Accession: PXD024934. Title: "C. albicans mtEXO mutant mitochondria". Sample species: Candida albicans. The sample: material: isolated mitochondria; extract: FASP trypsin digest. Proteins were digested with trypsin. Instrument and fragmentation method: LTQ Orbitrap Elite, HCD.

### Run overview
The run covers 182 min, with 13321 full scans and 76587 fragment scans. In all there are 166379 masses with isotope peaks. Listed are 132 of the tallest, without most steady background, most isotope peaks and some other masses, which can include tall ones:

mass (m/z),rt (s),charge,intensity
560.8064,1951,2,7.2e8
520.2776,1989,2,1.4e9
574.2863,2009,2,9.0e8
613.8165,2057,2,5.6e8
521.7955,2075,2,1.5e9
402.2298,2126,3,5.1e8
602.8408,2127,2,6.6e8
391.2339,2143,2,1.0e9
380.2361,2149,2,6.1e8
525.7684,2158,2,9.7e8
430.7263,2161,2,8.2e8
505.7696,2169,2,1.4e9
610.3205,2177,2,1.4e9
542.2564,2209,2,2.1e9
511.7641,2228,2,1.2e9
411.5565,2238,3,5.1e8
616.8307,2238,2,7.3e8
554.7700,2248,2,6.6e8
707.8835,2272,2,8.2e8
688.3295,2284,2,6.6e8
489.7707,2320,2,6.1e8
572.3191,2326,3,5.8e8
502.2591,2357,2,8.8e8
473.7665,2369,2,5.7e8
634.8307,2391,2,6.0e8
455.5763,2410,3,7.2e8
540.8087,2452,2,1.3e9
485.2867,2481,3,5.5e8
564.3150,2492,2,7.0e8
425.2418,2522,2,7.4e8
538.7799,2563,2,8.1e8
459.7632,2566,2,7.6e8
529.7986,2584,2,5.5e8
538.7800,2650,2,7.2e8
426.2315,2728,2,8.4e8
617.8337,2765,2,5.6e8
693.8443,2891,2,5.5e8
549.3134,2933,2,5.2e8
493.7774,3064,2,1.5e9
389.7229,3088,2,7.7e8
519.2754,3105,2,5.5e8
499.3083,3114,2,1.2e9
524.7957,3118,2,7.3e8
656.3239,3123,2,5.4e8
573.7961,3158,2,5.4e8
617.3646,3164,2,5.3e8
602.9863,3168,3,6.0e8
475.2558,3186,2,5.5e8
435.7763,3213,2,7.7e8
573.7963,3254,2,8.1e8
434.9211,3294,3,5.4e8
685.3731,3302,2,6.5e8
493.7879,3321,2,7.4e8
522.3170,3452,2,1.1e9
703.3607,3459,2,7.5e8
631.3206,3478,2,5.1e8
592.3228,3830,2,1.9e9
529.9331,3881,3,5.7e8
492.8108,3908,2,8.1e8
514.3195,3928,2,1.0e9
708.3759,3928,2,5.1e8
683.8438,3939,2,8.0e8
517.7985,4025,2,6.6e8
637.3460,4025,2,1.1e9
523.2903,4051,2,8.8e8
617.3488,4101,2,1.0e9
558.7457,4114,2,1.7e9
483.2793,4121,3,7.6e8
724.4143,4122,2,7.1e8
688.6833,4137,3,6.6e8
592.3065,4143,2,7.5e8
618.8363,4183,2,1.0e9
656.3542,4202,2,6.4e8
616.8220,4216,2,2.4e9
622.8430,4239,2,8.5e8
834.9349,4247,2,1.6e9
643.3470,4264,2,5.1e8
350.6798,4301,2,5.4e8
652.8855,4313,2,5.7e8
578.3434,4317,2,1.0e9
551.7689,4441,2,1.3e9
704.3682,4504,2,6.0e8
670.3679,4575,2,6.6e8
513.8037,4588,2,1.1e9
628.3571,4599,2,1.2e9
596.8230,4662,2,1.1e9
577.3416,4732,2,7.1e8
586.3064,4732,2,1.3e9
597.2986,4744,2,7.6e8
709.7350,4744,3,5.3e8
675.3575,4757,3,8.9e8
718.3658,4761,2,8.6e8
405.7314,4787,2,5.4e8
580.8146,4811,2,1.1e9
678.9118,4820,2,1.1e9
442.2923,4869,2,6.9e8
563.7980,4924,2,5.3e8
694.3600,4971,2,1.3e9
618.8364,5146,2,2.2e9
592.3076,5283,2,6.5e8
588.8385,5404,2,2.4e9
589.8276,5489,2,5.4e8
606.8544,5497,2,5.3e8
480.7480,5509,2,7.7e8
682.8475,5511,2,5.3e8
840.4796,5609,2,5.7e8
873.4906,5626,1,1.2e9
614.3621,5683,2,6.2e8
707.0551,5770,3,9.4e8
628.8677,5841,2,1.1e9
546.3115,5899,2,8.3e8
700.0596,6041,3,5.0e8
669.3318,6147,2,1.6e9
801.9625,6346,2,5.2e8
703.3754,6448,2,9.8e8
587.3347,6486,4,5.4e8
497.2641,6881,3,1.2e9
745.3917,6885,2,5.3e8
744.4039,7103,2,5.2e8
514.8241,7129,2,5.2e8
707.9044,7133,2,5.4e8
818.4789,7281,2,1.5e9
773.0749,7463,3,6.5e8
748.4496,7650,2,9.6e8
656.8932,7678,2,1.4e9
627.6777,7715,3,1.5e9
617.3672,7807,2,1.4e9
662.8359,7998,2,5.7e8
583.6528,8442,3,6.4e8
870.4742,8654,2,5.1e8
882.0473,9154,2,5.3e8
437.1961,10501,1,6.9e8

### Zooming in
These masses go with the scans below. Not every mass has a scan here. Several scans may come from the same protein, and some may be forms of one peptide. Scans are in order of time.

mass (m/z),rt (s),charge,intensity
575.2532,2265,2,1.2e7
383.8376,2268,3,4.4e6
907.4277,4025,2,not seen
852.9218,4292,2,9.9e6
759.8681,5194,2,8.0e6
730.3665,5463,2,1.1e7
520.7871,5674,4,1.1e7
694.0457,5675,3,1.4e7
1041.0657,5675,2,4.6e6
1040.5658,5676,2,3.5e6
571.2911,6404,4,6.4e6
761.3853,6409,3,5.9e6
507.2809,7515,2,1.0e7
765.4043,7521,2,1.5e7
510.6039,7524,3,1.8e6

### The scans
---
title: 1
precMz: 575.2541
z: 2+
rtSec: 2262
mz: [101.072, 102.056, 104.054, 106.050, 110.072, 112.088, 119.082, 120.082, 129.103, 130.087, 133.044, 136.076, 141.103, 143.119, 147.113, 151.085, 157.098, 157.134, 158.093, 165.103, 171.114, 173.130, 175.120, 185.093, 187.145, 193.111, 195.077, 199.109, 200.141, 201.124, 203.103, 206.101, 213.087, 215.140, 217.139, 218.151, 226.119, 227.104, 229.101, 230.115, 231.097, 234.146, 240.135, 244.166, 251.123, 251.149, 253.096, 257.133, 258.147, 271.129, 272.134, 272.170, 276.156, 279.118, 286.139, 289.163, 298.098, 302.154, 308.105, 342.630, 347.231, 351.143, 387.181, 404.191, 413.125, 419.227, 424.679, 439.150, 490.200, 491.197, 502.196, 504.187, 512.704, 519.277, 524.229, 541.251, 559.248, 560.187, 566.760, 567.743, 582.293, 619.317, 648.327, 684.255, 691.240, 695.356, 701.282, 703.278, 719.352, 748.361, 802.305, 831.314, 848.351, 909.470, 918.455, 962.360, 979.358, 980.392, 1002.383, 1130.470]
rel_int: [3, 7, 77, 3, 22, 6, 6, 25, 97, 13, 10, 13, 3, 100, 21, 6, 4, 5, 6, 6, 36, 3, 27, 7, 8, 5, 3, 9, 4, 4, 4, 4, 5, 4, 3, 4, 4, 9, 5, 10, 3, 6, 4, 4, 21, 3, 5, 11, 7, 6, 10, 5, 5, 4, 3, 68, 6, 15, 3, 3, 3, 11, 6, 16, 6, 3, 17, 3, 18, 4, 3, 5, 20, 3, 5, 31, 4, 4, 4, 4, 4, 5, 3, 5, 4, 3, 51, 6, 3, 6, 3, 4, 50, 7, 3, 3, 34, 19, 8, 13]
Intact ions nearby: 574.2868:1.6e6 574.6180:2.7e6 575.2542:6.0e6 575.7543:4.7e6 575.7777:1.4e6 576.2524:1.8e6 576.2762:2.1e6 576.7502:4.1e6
Best hit: GIMFC(cam)HDNR
Match probability: 0.99
Lower-ranked matches: none in contention
Assigned peaks: 104.054 = imm M, 110.072 = imm H, 112.088 = imm R-NH3, 120.082 = imm F, 133.044 = imm C(cam), 143.119 = a2, 158.093 = y1-NH3, 171.114 = b2, 175.120 = y1, 251.123 = internal-MF-CO, 253.096 = internal-HD, 271.129 = y4^2, 272.134 = y2-NH3, 279.118 = internal-MF, 289.163 = y2, 298.098 = internal-C(cam)H, 302.154 = b3, 342.630 = y5-NH3^2, 351.143 = y5^2, 404.191 = y3, 413.125 = internal-C(cam)HD, 424.679 = y6^2, 439.150 = internal-MFC(cam), 490.200 = y7^2, 524.229 = y4-NH3, 541.251 = y4, 684.255 = y5-NH3, 701.282 = y5, 848.351 = y6, 962.360 = y7-NH3

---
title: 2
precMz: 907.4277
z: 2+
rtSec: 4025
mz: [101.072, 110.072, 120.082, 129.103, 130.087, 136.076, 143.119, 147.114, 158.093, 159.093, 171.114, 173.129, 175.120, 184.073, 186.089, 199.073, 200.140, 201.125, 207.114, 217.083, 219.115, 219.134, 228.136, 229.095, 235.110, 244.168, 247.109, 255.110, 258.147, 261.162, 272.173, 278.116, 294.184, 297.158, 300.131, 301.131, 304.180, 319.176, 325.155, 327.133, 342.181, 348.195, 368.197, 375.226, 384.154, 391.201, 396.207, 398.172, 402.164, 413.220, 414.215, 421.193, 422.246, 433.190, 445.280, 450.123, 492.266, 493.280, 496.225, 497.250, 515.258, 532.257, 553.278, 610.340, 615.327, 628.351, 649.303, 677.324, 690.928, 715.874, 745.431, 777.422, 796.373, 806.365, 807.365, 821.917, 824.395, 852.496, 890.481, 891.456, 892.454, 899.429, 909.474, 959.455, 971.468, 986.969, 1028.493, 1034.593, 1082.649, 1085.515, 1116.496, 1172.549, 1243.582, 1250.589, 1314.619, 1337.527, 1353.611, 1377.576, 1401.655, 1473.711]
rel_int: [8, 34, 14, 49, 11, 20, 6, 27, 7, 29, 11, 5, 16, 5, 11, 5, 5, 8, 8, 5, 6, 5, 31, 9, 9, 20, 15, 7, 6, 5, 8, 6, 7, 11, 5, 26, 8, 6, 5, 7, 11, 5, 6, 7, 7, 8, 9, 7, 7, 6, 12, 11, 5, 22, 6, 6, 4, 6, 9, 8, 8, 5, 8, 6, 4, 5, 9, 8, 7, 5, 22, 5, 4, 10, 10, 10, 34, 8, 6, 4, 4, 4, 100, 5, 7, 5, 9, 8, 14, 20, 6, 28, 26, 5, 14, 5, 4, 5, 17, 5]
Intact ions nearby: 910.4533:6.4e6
Best hit: INNASAASGGFPSSSFSGR
Match probability: 0.99
Lower-ranked matches: none in contention
Assigned peaks: 120.082 = imm F, 158.093 = y1-NH3, 175.120 = y1, 200.140 = a2, 228.136 = b2, 300.131 = internal-NNA, 319.176 = y3, 325.155 = b3-NH3, 342.181 = b3, 413.220 = b4, 553.278 = y5, 649.303 = y14-NH3^2, 807.365 = y8-NH3, 824.395 = y8, 971.468 = y9, 1028.493 = y10, 1085.515 = y11, 1172.549 = y12, 1243.582 = y13, 1314.619 = y14, 1401.655 = y15

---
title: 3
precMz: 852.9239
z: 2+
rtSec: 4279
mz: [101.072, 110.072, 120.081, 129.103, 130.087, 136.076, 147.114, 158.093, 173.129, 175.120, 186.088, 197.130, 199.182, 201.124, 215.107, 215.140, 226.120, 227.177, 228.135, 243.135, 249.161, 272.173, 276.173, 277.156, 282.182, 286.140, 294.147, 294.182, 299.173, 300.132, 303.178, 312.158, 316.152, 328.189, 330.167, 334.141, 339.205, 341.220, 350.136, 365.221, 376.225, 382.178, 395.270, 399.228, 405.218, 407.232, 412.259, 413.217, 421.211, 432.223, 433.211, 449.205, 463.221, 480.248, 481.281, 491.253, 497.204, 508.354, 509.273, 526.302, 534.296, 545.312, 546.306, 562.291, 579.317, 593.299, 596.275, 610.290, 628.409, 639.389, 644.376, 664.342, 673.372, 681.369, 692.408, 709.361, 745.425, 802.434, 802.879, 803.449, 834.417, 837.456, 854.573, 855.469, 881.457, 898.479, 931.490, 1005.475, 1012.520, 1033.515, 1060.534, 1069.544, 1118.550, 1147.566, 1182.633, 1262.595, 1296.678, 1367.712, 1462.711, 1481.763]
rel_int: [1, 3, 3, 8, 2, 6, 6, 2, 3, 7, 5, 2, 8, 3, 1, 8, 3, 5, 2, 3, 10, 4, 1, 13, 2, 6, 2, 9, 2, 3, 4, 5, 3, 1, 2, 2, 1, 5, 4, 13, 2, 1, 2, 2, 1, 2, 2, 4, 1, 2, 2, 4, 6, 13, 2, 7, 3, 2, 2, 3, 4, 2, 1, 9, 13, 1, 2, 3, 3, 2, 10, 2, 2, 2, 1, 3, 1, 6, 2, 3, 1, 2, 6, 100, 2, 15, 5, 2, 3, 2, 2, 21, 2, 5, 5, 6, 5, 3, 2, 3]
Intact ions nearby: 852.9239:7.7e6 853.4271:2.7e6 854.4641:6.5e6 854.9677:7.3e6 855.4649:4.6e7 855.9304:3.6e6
Best hit: EISLDSEEGTPSTAIR
Match probability: 0.90
Lower-ranked matches: none in contention
Assigned peaks: 158.093 = y1-NH3, 175.120 = y1, 215.140 = a2, 243.135 = b2, 312.158 = b3-H2O, 330.167 = b3, 644.376 = y6, 745.425 = y7, 931.490 = y9, 1060.534 = y10, 1147.566 = y11, 1262.595 = y12, 1462.711 = y14

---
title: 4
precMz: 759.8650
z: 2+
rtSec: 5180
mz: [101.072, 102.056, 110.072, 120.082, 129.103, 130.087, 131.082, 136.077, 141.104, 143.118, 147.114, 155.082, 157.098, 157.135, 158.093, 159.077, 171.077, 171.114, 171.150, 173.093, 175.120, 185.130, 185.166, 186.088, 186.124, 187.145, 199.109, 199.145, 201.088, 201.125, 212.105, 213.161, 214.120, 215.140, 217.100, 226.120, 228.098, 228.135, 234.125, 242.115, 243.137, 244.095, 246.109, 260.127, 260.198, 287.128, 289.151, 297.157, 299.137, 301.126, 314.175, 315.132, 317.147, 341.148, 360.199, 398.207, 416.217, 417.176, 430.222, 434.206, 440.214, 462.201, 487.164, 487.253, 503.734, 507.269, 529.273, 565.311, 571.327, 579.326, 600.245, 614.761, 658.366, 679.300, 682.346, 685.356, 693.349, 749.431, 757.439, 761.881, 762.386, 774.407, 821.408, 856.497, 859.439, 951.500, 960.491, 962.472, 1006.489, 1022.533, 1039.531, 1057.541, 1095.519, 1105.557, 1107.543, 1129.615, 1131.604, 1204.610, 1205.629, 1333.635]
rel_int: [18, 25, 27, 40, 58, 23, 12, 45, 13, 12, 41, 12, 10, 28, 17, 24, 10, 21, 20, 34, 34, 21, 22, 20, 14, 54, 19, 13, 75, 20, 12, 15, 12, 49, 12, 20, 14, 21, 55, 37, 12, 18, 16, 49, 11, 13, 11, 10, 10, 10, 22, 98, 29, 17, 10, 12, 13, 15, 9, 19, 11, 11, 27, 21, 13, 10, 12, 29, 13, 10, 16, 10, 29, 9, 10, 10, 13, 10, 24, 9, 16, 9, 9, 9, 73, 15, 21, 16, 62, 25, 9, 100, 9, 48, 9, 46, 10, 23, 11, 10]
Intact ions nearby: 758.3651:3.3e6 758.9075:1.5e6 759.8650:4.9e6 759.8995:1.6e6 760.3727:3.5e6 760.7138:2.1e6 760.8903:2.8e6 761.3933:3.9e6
Best hit: AENFPTPNC(cam)DILK
Match probability: 0.90
Lower-ranked matches: none in contention
Assigned peaks: 102.056 = imm E, 120.082 = imm F, 129.103 = y1-H2O, 130.087 = y1-NH3, 147.114 = y1, 173.093 = a2, 201.088 = b2, 260.198 = y2, 315.132 = b3, 430.222 = y7^2, 434.206 = a4, 462.201 = b4, 487.164 = internal-PNC(cam)D, 529.273 = y9^2, 600.245 = internal-PNC(cam)DI, 762.386 = y6, 859.439 = y7, 960.491 = y8, 1039.531 = y9-H2O, 1057.541 = y9, 1204.610 = y10

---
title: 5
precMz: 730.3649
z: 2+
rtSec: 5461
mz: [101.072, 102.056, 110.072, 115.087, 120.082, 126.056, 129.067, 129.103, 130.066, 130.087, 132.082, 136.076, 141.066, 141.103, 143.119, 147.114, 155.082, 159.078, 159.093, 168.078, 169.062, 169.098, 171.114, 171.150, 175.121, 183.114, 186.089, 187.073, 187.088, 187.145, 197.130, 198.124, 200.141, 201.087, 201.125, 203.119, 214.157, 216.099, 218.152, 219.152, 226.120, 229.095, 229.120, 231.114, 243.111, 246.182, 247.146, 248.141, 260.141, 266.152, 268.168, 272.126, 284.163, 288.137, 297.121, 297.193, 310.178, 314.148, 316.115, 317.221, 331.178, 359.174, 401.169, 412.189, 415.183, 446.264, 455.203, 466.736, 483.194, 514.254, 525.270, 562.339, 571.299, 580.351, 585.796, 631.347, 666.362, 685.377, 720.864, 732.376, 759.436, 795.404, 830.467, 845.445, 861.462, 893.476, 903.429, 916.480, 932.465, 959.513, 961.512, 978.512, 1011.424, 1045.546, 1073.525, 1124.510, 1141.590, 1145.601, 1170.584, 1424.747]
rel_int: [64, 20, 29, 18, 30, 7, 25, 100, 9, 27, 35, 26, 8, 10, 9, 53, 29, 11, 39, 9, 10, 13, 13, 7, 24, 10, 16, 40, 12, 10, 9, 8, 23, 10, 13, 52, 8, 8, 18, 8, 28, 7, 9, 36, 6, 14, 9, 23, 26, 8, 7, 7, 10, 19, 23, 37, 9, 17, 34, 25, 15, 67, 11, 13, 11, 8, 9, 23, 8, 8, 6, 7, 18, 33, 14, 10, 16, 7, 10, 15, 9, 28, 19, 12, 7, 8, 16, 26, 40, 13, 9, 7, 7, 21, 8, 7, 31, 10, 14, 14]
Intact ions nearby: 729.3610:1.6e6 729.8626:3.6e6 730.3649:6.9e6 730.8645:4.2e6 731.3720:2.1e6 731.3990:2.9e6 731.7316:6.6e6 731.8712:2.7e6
Best hit: QGQWEAAEEIVAK at M+1
Match probability: 0.90
Lower-ranked matches: none in contention
Assigned peaks: 101.072 = a1, 102.056 = imm E, 129.103 = y1-H2O, 130.087 = y1-NH3, 147.114 = y1, 159.093 = imm W, 168.078 = b2-H2O, 169.062 = b2-NH3, 186.089 = b2, 200.141 = y2-H2O, 201.125 = y2-NH3, 218.152 = y2, 272.126 = internal-EAA, 297.121 = b3-NH3, 314.148 = b3, 317.221 = y3, 401.169 = internal-EAAE, 720.864 = parent-H2O^2, 759.436 = y7, 830.467 = y8, 959.513 = y9, 1011.424 = b9-H2O, 1124.510 = b10-H2O, 1145.601 = y10

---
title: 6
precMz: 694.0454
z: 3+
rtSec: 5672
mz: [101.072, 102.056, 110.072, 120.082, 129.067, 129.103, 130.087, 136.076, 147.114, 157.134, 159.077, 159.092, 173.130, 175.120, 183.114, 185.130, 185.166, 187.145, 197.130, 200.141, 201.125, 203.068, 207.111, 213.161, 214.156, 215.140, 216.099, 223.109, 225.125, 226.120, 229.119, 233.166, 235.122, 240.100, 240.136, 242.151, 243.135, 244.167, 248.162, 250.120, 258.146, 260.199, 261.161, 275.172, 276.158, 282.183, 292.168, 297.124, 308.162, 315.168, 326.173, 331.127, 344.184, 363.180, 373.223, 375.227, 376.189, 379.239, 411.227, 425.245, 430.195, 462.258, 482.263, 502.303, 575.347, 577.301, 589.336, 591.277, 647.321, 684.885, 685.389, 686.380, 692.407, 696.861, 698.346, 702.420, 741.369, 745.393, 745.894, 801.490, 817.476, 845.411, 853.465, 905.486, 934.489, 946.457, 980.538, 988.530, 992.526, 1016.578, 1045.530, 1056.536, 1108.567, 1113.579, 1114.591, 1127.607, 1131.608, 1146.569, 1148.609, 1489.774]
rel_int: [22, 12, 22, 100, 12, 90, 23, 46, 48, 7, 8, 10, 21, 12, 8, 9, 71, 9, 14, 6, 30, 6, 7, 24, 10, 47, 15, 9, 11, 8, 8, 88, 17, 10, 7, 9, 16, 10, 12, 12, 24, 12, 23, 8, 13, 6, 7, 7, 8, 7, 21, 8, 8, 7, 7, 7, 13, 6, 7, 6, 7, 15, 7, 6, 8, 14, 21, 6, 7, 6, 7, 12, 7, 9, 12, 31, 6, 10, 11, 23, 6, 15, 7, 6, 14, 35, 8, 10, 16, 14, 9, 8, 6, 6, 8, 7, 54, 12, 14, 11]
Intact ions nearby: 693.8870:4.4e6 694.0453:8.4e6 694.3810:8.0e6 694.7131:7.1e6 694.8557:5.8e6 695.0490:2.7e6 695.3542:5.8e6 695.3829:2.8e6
Best hit: VLSYKPHQFYEILSVEK
Match probability: 0.99
Lower-ranked matches: none in contention
Assigned peaks: 101.072 = imm Q, 102.056 = imm E, 110.072 = imm H, 120.082 = imm F, 129.103 = y1-H2O, 130.087 = y1-NH3, 136.076 = imm Y, 147.114 = y1, 185.166 = a2, 213.161 = b2, 258.146 = y2-H2O, 276.158 = y2, 282.183 = b3-H2O, 363.180 = internal-PHQ, 375.227 = y3, 462.258 = y4, 482.263 = y8-NH3^2, 575.347 = y5, 696.861 = b11^2, 745.393 = y12^2, 745.894 = y12^2 13C, 817.476 = y7, 853.465 = b14^2, 934.489 = y15^2, 980.538 = y8, 1127.607 = y9, 1489.774 = y12
Probable co-eluting peptide: ELTVTFTDAYTK [z=2] - 243.135 = b2, 248.162 = y2, 344.184 = b3, 411.227 = y3, 698.346 = y6, 845.411 = y7, 946.457 = y8, 1045.530 = y9, 1146.569 = y10

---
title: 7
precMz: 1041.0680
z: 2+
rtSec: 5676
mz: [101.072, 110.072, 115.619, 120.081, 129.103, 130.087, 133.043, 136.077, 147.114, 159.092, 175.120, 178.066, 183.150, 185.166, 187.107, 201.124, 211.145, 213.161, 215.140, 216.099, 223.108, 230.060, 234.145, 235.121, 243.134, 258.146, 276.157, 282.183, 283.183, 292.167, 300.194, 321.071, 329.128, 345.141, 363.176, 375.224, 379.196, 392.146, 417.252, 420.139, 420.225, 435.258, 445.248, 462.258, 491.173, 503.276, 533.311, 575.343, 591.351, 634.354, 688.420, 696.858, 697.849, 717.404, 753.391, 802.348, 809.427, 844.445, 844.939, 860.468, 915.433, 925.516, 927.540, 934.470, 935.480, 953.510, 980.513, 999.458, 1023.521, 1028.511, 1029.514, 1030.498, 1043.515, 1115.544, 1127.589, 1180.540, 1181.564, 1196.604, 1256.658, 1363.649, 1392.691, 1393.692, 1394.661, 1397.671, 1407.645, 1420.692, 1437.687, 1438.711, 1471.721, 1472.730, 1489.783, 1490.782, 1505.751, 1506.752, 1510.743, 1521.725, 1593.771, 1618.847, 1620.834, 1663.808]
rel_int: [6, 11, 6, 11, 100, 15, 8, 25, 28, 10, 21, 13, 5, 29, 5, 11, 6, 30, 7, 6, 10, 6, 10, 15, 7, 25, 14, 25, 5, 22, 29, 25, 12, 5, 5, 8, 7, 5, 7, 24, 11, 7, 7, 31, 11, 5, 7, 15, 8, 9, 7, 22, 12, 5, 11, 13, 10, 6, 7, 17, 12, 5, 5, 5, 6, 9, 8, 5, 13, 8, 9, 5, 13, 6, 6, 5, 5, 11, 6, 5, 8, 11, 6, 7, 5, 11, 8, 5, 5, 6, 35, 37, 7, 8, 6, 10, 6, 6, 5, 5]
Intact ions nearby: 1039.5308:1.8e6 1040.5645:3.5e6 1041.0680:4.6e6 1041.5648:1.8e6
Best hit: VLSYKPHQFYEILSVEK at M+1
Match probability: 0.99
Lower-ranked matches: none in contention
Assigned peaks: 101.072 = imm Q, 110.072 = imm H, 120.081 = imm F, 129.103 = y1-H2O, 130.087 = y1-NH3, 136.077 = imm Y, 147.114 = y1, 185.166 = a2, 213.161 = b2, 258.146 = y2-H2O, 276.157 = y2, 282.183 = b3-H2O, 300.194 = b3, 363.176 = internal-PHQ, 375.224 = y3, 379.196 = internal-SYK, 445.248 = b4-H2O, 462.258 = y4, 575.343 = y5, 591.351 = b5, 688.420 = y6, 696.858 = b11^2, 753.391 = b12^2, 802.348 = internal-PHQFYE, 809.427 = y13^2, 844.445 = b14-H2O^2, 844.939 = b14-NH3^2, 934.470 = y15^2, 953.510 = b8, 980.513 = y8, 1127.589 = y9, 1392.691 = b11, 1393.692 = b11 13C, 1472.730 = y12-NH3, 1489.783 = y12, 1490.782 = y12 13C, 1505.751 = b12, 1506.752 = b12 13C, 1618.847 = b13

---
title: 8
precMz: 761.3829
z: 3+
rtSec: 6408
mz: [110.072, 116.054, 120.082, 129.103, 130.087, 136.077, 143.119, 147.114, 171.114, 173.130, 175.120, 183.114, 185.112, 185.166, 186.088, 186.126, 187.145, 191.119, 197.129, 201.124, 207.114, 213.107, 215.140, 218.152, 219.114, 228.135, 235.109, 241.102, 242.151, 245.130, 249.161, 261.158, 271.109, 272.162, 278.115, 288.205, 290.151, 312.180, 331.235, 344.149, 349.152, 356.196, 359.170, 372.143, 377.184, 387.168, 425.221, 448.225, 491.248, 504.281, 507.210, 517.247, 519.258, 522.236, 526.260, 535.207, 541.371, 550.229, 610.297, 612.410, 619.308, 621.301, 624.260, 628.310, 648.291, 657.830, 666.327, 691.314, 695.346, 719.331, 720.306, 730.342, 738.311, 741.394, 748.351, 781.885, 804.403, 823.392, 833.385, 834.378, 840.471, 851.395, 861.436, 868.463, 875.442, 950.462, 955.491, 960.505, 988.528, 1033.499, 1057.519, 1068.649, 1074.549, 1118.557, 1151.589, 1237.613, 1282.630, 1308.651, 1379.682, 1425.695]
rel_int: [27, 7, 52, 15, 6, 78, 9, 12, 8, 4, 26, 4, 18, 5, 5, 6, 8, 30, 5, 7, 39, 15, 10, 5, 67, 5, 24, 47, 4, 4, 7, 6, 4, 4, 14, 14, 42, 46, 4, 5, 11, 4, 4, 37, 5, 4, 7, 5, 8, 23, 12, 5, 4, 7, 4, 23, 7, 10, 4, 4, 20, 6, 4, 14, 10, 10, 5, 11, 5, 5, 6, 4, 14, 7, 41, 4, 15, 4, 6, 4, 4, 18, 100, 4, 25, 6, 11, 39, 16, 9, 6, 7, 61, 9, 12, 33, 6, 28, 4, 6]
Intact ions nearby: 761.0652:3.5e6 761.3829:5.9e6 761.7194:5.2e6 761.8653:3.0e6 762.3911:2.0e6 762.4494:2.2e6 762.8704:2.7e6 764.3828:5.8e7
Best hit: ELDHENIVTLYDVIHTENK
Match probability: 0.99
Lower-ranked matches: none in contention
Assigned peaks: 110.072 = imm H, 129.103 = y1-H2O, 130.087 = y1-NH3, 136.077 = imm Y, 147.114 = y1, 215.140 = a2, 261.158 = y2, 491.248 = y4, 526.260 = b9^2, 610.297 = y5-H2O, 628.310 = y5, 720.306 = b6-H2O, 738.311 = b6, 741.394 = y6, 833.385 = b7-H2O, 851.395 = b7, 950.462 = b8, 955.491 = y8, 1033.499 = b9-H2O, 1118.557 = y9

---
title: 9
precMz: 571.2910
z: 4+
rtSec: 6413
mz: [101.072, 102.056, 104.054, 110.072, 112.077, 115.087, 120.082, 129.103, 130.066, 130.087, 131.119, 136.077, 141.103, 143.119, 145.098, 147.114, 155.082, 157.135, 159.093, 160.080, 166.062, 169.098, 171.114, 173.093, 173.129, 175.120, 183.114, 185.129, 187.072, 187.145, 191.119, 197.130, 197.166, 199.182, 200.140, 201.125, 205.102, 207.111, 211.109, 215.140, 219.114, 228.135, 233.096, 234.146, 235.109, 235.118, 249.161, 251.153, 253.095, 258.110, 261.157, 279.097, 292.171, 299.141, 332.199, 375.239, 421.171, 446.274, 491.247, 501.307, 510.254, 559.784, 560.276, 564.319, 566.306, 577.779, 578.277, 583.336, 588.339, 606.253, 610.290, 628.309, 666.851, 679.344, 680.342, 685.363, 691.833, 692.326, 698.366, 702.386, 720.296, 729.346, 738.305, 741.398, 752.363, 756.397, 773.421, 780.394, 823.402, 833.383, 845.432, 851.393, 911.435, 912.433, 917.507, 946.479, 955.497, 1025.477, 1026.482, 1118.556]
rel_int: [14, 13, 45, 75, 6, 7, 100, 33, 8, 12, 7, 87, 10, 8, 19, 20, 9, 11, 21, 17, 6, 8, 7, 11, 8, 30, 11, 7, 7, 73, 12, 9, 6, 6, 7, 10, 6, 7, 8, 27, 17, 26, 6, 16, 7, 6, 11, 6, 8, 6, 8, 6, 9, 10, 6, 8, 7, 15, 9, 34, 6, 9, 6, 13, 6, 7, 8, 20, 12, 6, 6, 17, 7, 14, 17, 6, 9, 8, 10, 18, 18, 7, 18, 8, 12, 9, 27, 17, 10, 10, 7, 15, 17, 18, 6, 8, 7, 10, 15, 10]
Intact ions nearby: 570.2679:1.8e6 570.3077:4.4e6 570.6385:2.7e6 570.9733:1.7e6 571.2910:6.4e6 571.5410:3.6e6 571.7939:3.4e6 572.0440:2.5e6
Same neutral mass as scan 8, at another charge and at about the same time. Shared peaks include that scan's b7, y1, y2, y4, y5, y6, y8 and y9.
Best hit: ELDHENIVTLYDVIHTENK
Match probability: 0.99
Lower-ranked matches: none in contention
Assigned peaks: 102.056 = a1, 110.072 = imm H, 129.103 = y1-H2O, 130.087 = y1-NH3, 136.077 = imm Y, 147.114 = y1, 215.140 = a2, 261.157 = y2, 491.247 = y4, 559.784 = y9^2, 606.253 = b5-H2O, 610.290 = y5-H2O, 628.309 = y5, 666.851 = y11^2, 720.296 = b6-H2O, 738.305 = b6, 741.398 = y6, 823.402 = a7, 833.383 = b7-H2O, 851.393 = b7, 955.497 = y8, 1118.556 = y9

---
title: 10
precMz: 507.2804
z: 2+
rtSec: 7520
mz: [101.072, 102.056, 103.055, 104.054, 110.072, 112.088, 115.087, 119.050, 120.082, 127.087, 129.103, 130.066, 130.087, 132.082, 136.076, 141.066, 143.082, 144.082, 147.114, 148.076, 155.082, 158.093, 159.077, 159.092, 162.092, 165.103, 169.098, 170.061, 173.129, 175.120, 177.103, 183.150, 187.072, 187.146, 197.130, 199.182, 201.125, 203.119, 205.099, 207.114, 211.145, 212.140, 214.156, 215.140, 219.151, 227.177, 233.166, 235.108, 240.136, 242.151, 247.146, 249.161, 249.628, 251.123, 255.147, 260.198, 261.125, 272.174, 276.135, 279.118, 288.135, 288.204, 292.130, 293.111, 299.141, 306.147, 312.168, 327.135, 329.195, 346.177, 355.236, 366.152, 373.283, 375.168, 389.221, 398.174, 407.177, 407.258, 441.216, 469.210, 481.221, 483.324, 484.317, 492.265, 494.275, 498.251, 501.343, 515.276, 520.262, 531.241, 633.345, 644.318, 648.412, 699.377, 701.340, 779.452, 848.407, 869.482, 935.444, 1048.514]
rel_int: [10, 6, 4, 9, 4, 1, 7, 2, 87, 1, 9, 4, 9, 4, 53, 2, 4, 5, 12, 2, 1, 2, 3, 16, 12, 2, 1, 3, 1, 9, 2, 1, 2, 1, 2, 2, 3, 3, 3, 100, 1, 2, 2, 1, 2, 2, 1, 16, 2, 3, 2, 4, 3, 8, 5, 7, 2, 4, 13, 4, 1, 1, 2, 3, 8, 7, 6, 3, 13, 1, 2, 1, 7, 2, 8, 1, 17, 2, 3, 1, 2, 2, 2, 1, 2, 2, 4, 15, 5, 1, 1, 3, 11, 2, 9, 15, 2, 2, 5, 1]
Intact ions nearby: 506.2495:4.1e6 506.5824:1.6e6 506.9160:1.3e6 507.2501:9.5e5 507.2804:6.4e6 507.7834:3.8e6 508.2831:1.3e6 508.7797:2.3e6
Best hit: SFMFQLLK
Match probability: 0.99
Lower-ranked matches: none in contention
Assigned peaks: 101.072 = imm Q, 104.054 = imm M, 120.082 = imm F, 129.103 = y1-H2O, 130.087 = y1-NH3, 147.114 = y1, 199.182 = internal-LL-CO, 207.114 = a2, 214.156 = internal-QL-CO, 227.177 = internal-LL, 235.108 = b2, 242.151 = internal-QL, 251.123 = internal-FM-CO, 260.198 = y2, 276.135 = internal-FQ, 279.118 = internal-FM, 355.236 = internal-QLL, 366.152 = b3, 373.283 = y3, 389.221 = internal-FQL, 407.177 = internal-MFQ, 484.317 = y4-NH3, 501.343 = y4, 520.262 = internal-MFQL, 648.412 = y5, 779.452 = y6
Probable co-eluting peptide: AAYYISFGEWGPR [z=3] - 143.082 = b2, 175.120 = y1, 272.174 = y2, 306.147 = b3, 329.195 = y3, 469.210 = b4, 515.276 = y4, 644.318 = y5, 701.340 = y6, 848.407 = y7, 935.444 = y8

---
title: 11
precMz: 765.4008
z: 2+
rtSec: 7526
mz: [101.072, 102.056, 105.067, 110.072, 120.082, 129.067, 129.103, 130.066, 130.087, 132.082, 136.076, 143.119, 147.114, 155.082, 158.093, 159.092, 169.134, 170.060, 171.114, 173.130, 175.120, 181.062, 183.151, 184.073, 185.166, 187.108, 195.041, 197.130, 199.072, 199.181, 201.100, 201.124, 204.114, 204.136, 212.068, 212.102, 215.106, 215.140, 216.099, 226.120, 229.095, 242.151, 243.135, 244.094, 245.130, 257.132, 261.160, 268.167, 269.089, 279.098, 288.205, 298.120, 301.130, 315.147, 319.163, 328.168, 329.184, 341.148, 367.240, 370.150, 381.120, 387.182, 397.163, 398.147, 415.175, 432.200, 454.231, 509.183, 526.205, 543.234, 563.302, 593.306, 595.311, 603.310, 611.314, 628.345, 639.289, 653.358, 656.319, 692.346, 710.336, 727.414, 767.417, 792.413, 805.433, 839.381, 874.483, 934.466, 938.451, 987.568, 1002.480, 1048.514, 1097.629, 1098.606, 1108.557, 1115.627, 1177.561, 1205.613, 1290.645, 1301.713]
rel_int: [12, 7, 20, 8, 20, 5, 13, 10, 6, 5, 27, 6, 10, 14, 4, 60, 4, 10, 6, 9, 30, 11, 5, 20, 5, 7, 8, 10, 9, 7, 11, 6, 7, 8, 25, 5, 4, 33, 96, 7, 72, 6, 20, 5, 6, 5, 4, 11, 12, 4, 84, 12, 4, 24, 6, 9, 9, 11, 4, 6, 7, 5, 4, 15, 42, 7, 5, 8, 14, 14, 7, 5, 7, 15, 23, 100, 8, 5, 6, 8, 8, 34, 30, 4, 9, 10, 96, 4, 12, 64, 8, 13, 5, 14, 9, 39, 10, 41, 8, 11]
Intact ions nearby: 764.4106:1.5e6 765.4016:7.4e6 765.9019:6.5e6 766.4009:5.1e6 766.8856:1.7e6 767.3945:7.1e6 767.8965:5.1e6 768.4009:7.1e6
Best hit: NNWQIFVPQDLR
Match probability: 0.99
Lower-ranked matches: none in contention
Assigned peaks: 101.072 = imm Q, 120.082 = imm F, 158.093 = y1-NH3, 159.092 = imm W, 169.134 = internal-VP-CO, 175.120 = y1, 197.130 = internal-VP, 201.100 = a2, 212.068 = b2-NH3, 216.099 = internal-QD-CO, 226.120 = internal-PQ, 229.095 = b2, 242.151 = internal-QI, 244.094 = internal-QD, 261.160 = internal-IF, 288.205 = y2, 301.130 = internal-NW, 315.147 = internal-WQ, 341.148 = internal-PQD, 387.182 = a3, 397.163 = b3-H2O, 398.147 = b3-NH3, 415.175 = b3, 454.231 = internal-PQDL, 526.205 = b4-NH3, 543.234 = b4, 611.314 = y5-NH3, 628.345 = y5, 639.289 = b5-NH3, 656.319 = b5, 727.414 = y6, 874.483 = y7, 987.568 = y8, 1098.606 = y9-NH3, 1115.627 = y9, 1301.713 = y10

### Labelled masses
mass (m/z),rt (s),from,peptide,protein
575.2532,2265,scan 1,GIMFC(cam)HDNR,PHO85
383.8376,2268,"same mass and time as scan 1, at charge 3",GIMFC(cam)HDNR,PHO85
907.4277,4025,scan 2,INNASAASGGFPSSSFSGR,HLJ1
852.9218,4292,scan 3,EISLDSEEGTPSTAIR,PHO85
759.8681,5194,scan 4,AENFPTPNC(cam)DILK,HLJ1
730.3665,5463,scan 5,QGQWEAAEEIVAK at M+1,HGT1
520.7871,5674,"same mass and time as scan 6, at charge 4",VLSYKPHQFYEILSVEK,HLJ1
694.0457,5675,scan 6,VLSYKPHQFYEILSVEK,HLJ1
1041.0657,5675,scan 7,VLSYKPHQFYEILSVEK at M+1,HLJ1
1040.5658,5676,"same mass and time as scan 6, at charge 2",VLSYKPHQFYEILSVEK,HLJ1
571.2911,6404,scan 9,ELDHENIVTLYDVIHTENK,PHO85
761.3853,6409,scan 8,ELDHENIVTLYDVIHTENK,PHO85
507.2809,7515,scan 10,SFMFQLLK,PHO85
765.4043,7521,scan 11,NNWQIFVPQDLR,PHO85
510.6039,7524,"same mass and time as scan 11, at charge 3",NNWQIFVPQDLR,PHO85

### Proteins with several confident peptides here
- Scans 1, 3, 8, 9, 10 and 11: 5 peptides of Negative regulator of the PHO system (PHO85, Q9HGY5). These scans cover residues 38-53, 60-78, 110-126 and 242-253 of its 326 residues.
- Scans 2, 4, 6 and 7: 3 peptides of Type I HSP40 co-chaperone (HLJ1, A0A1D8PRI1). These scans cover residues 16-32, 94-112 and 314-326 of its 331 residues.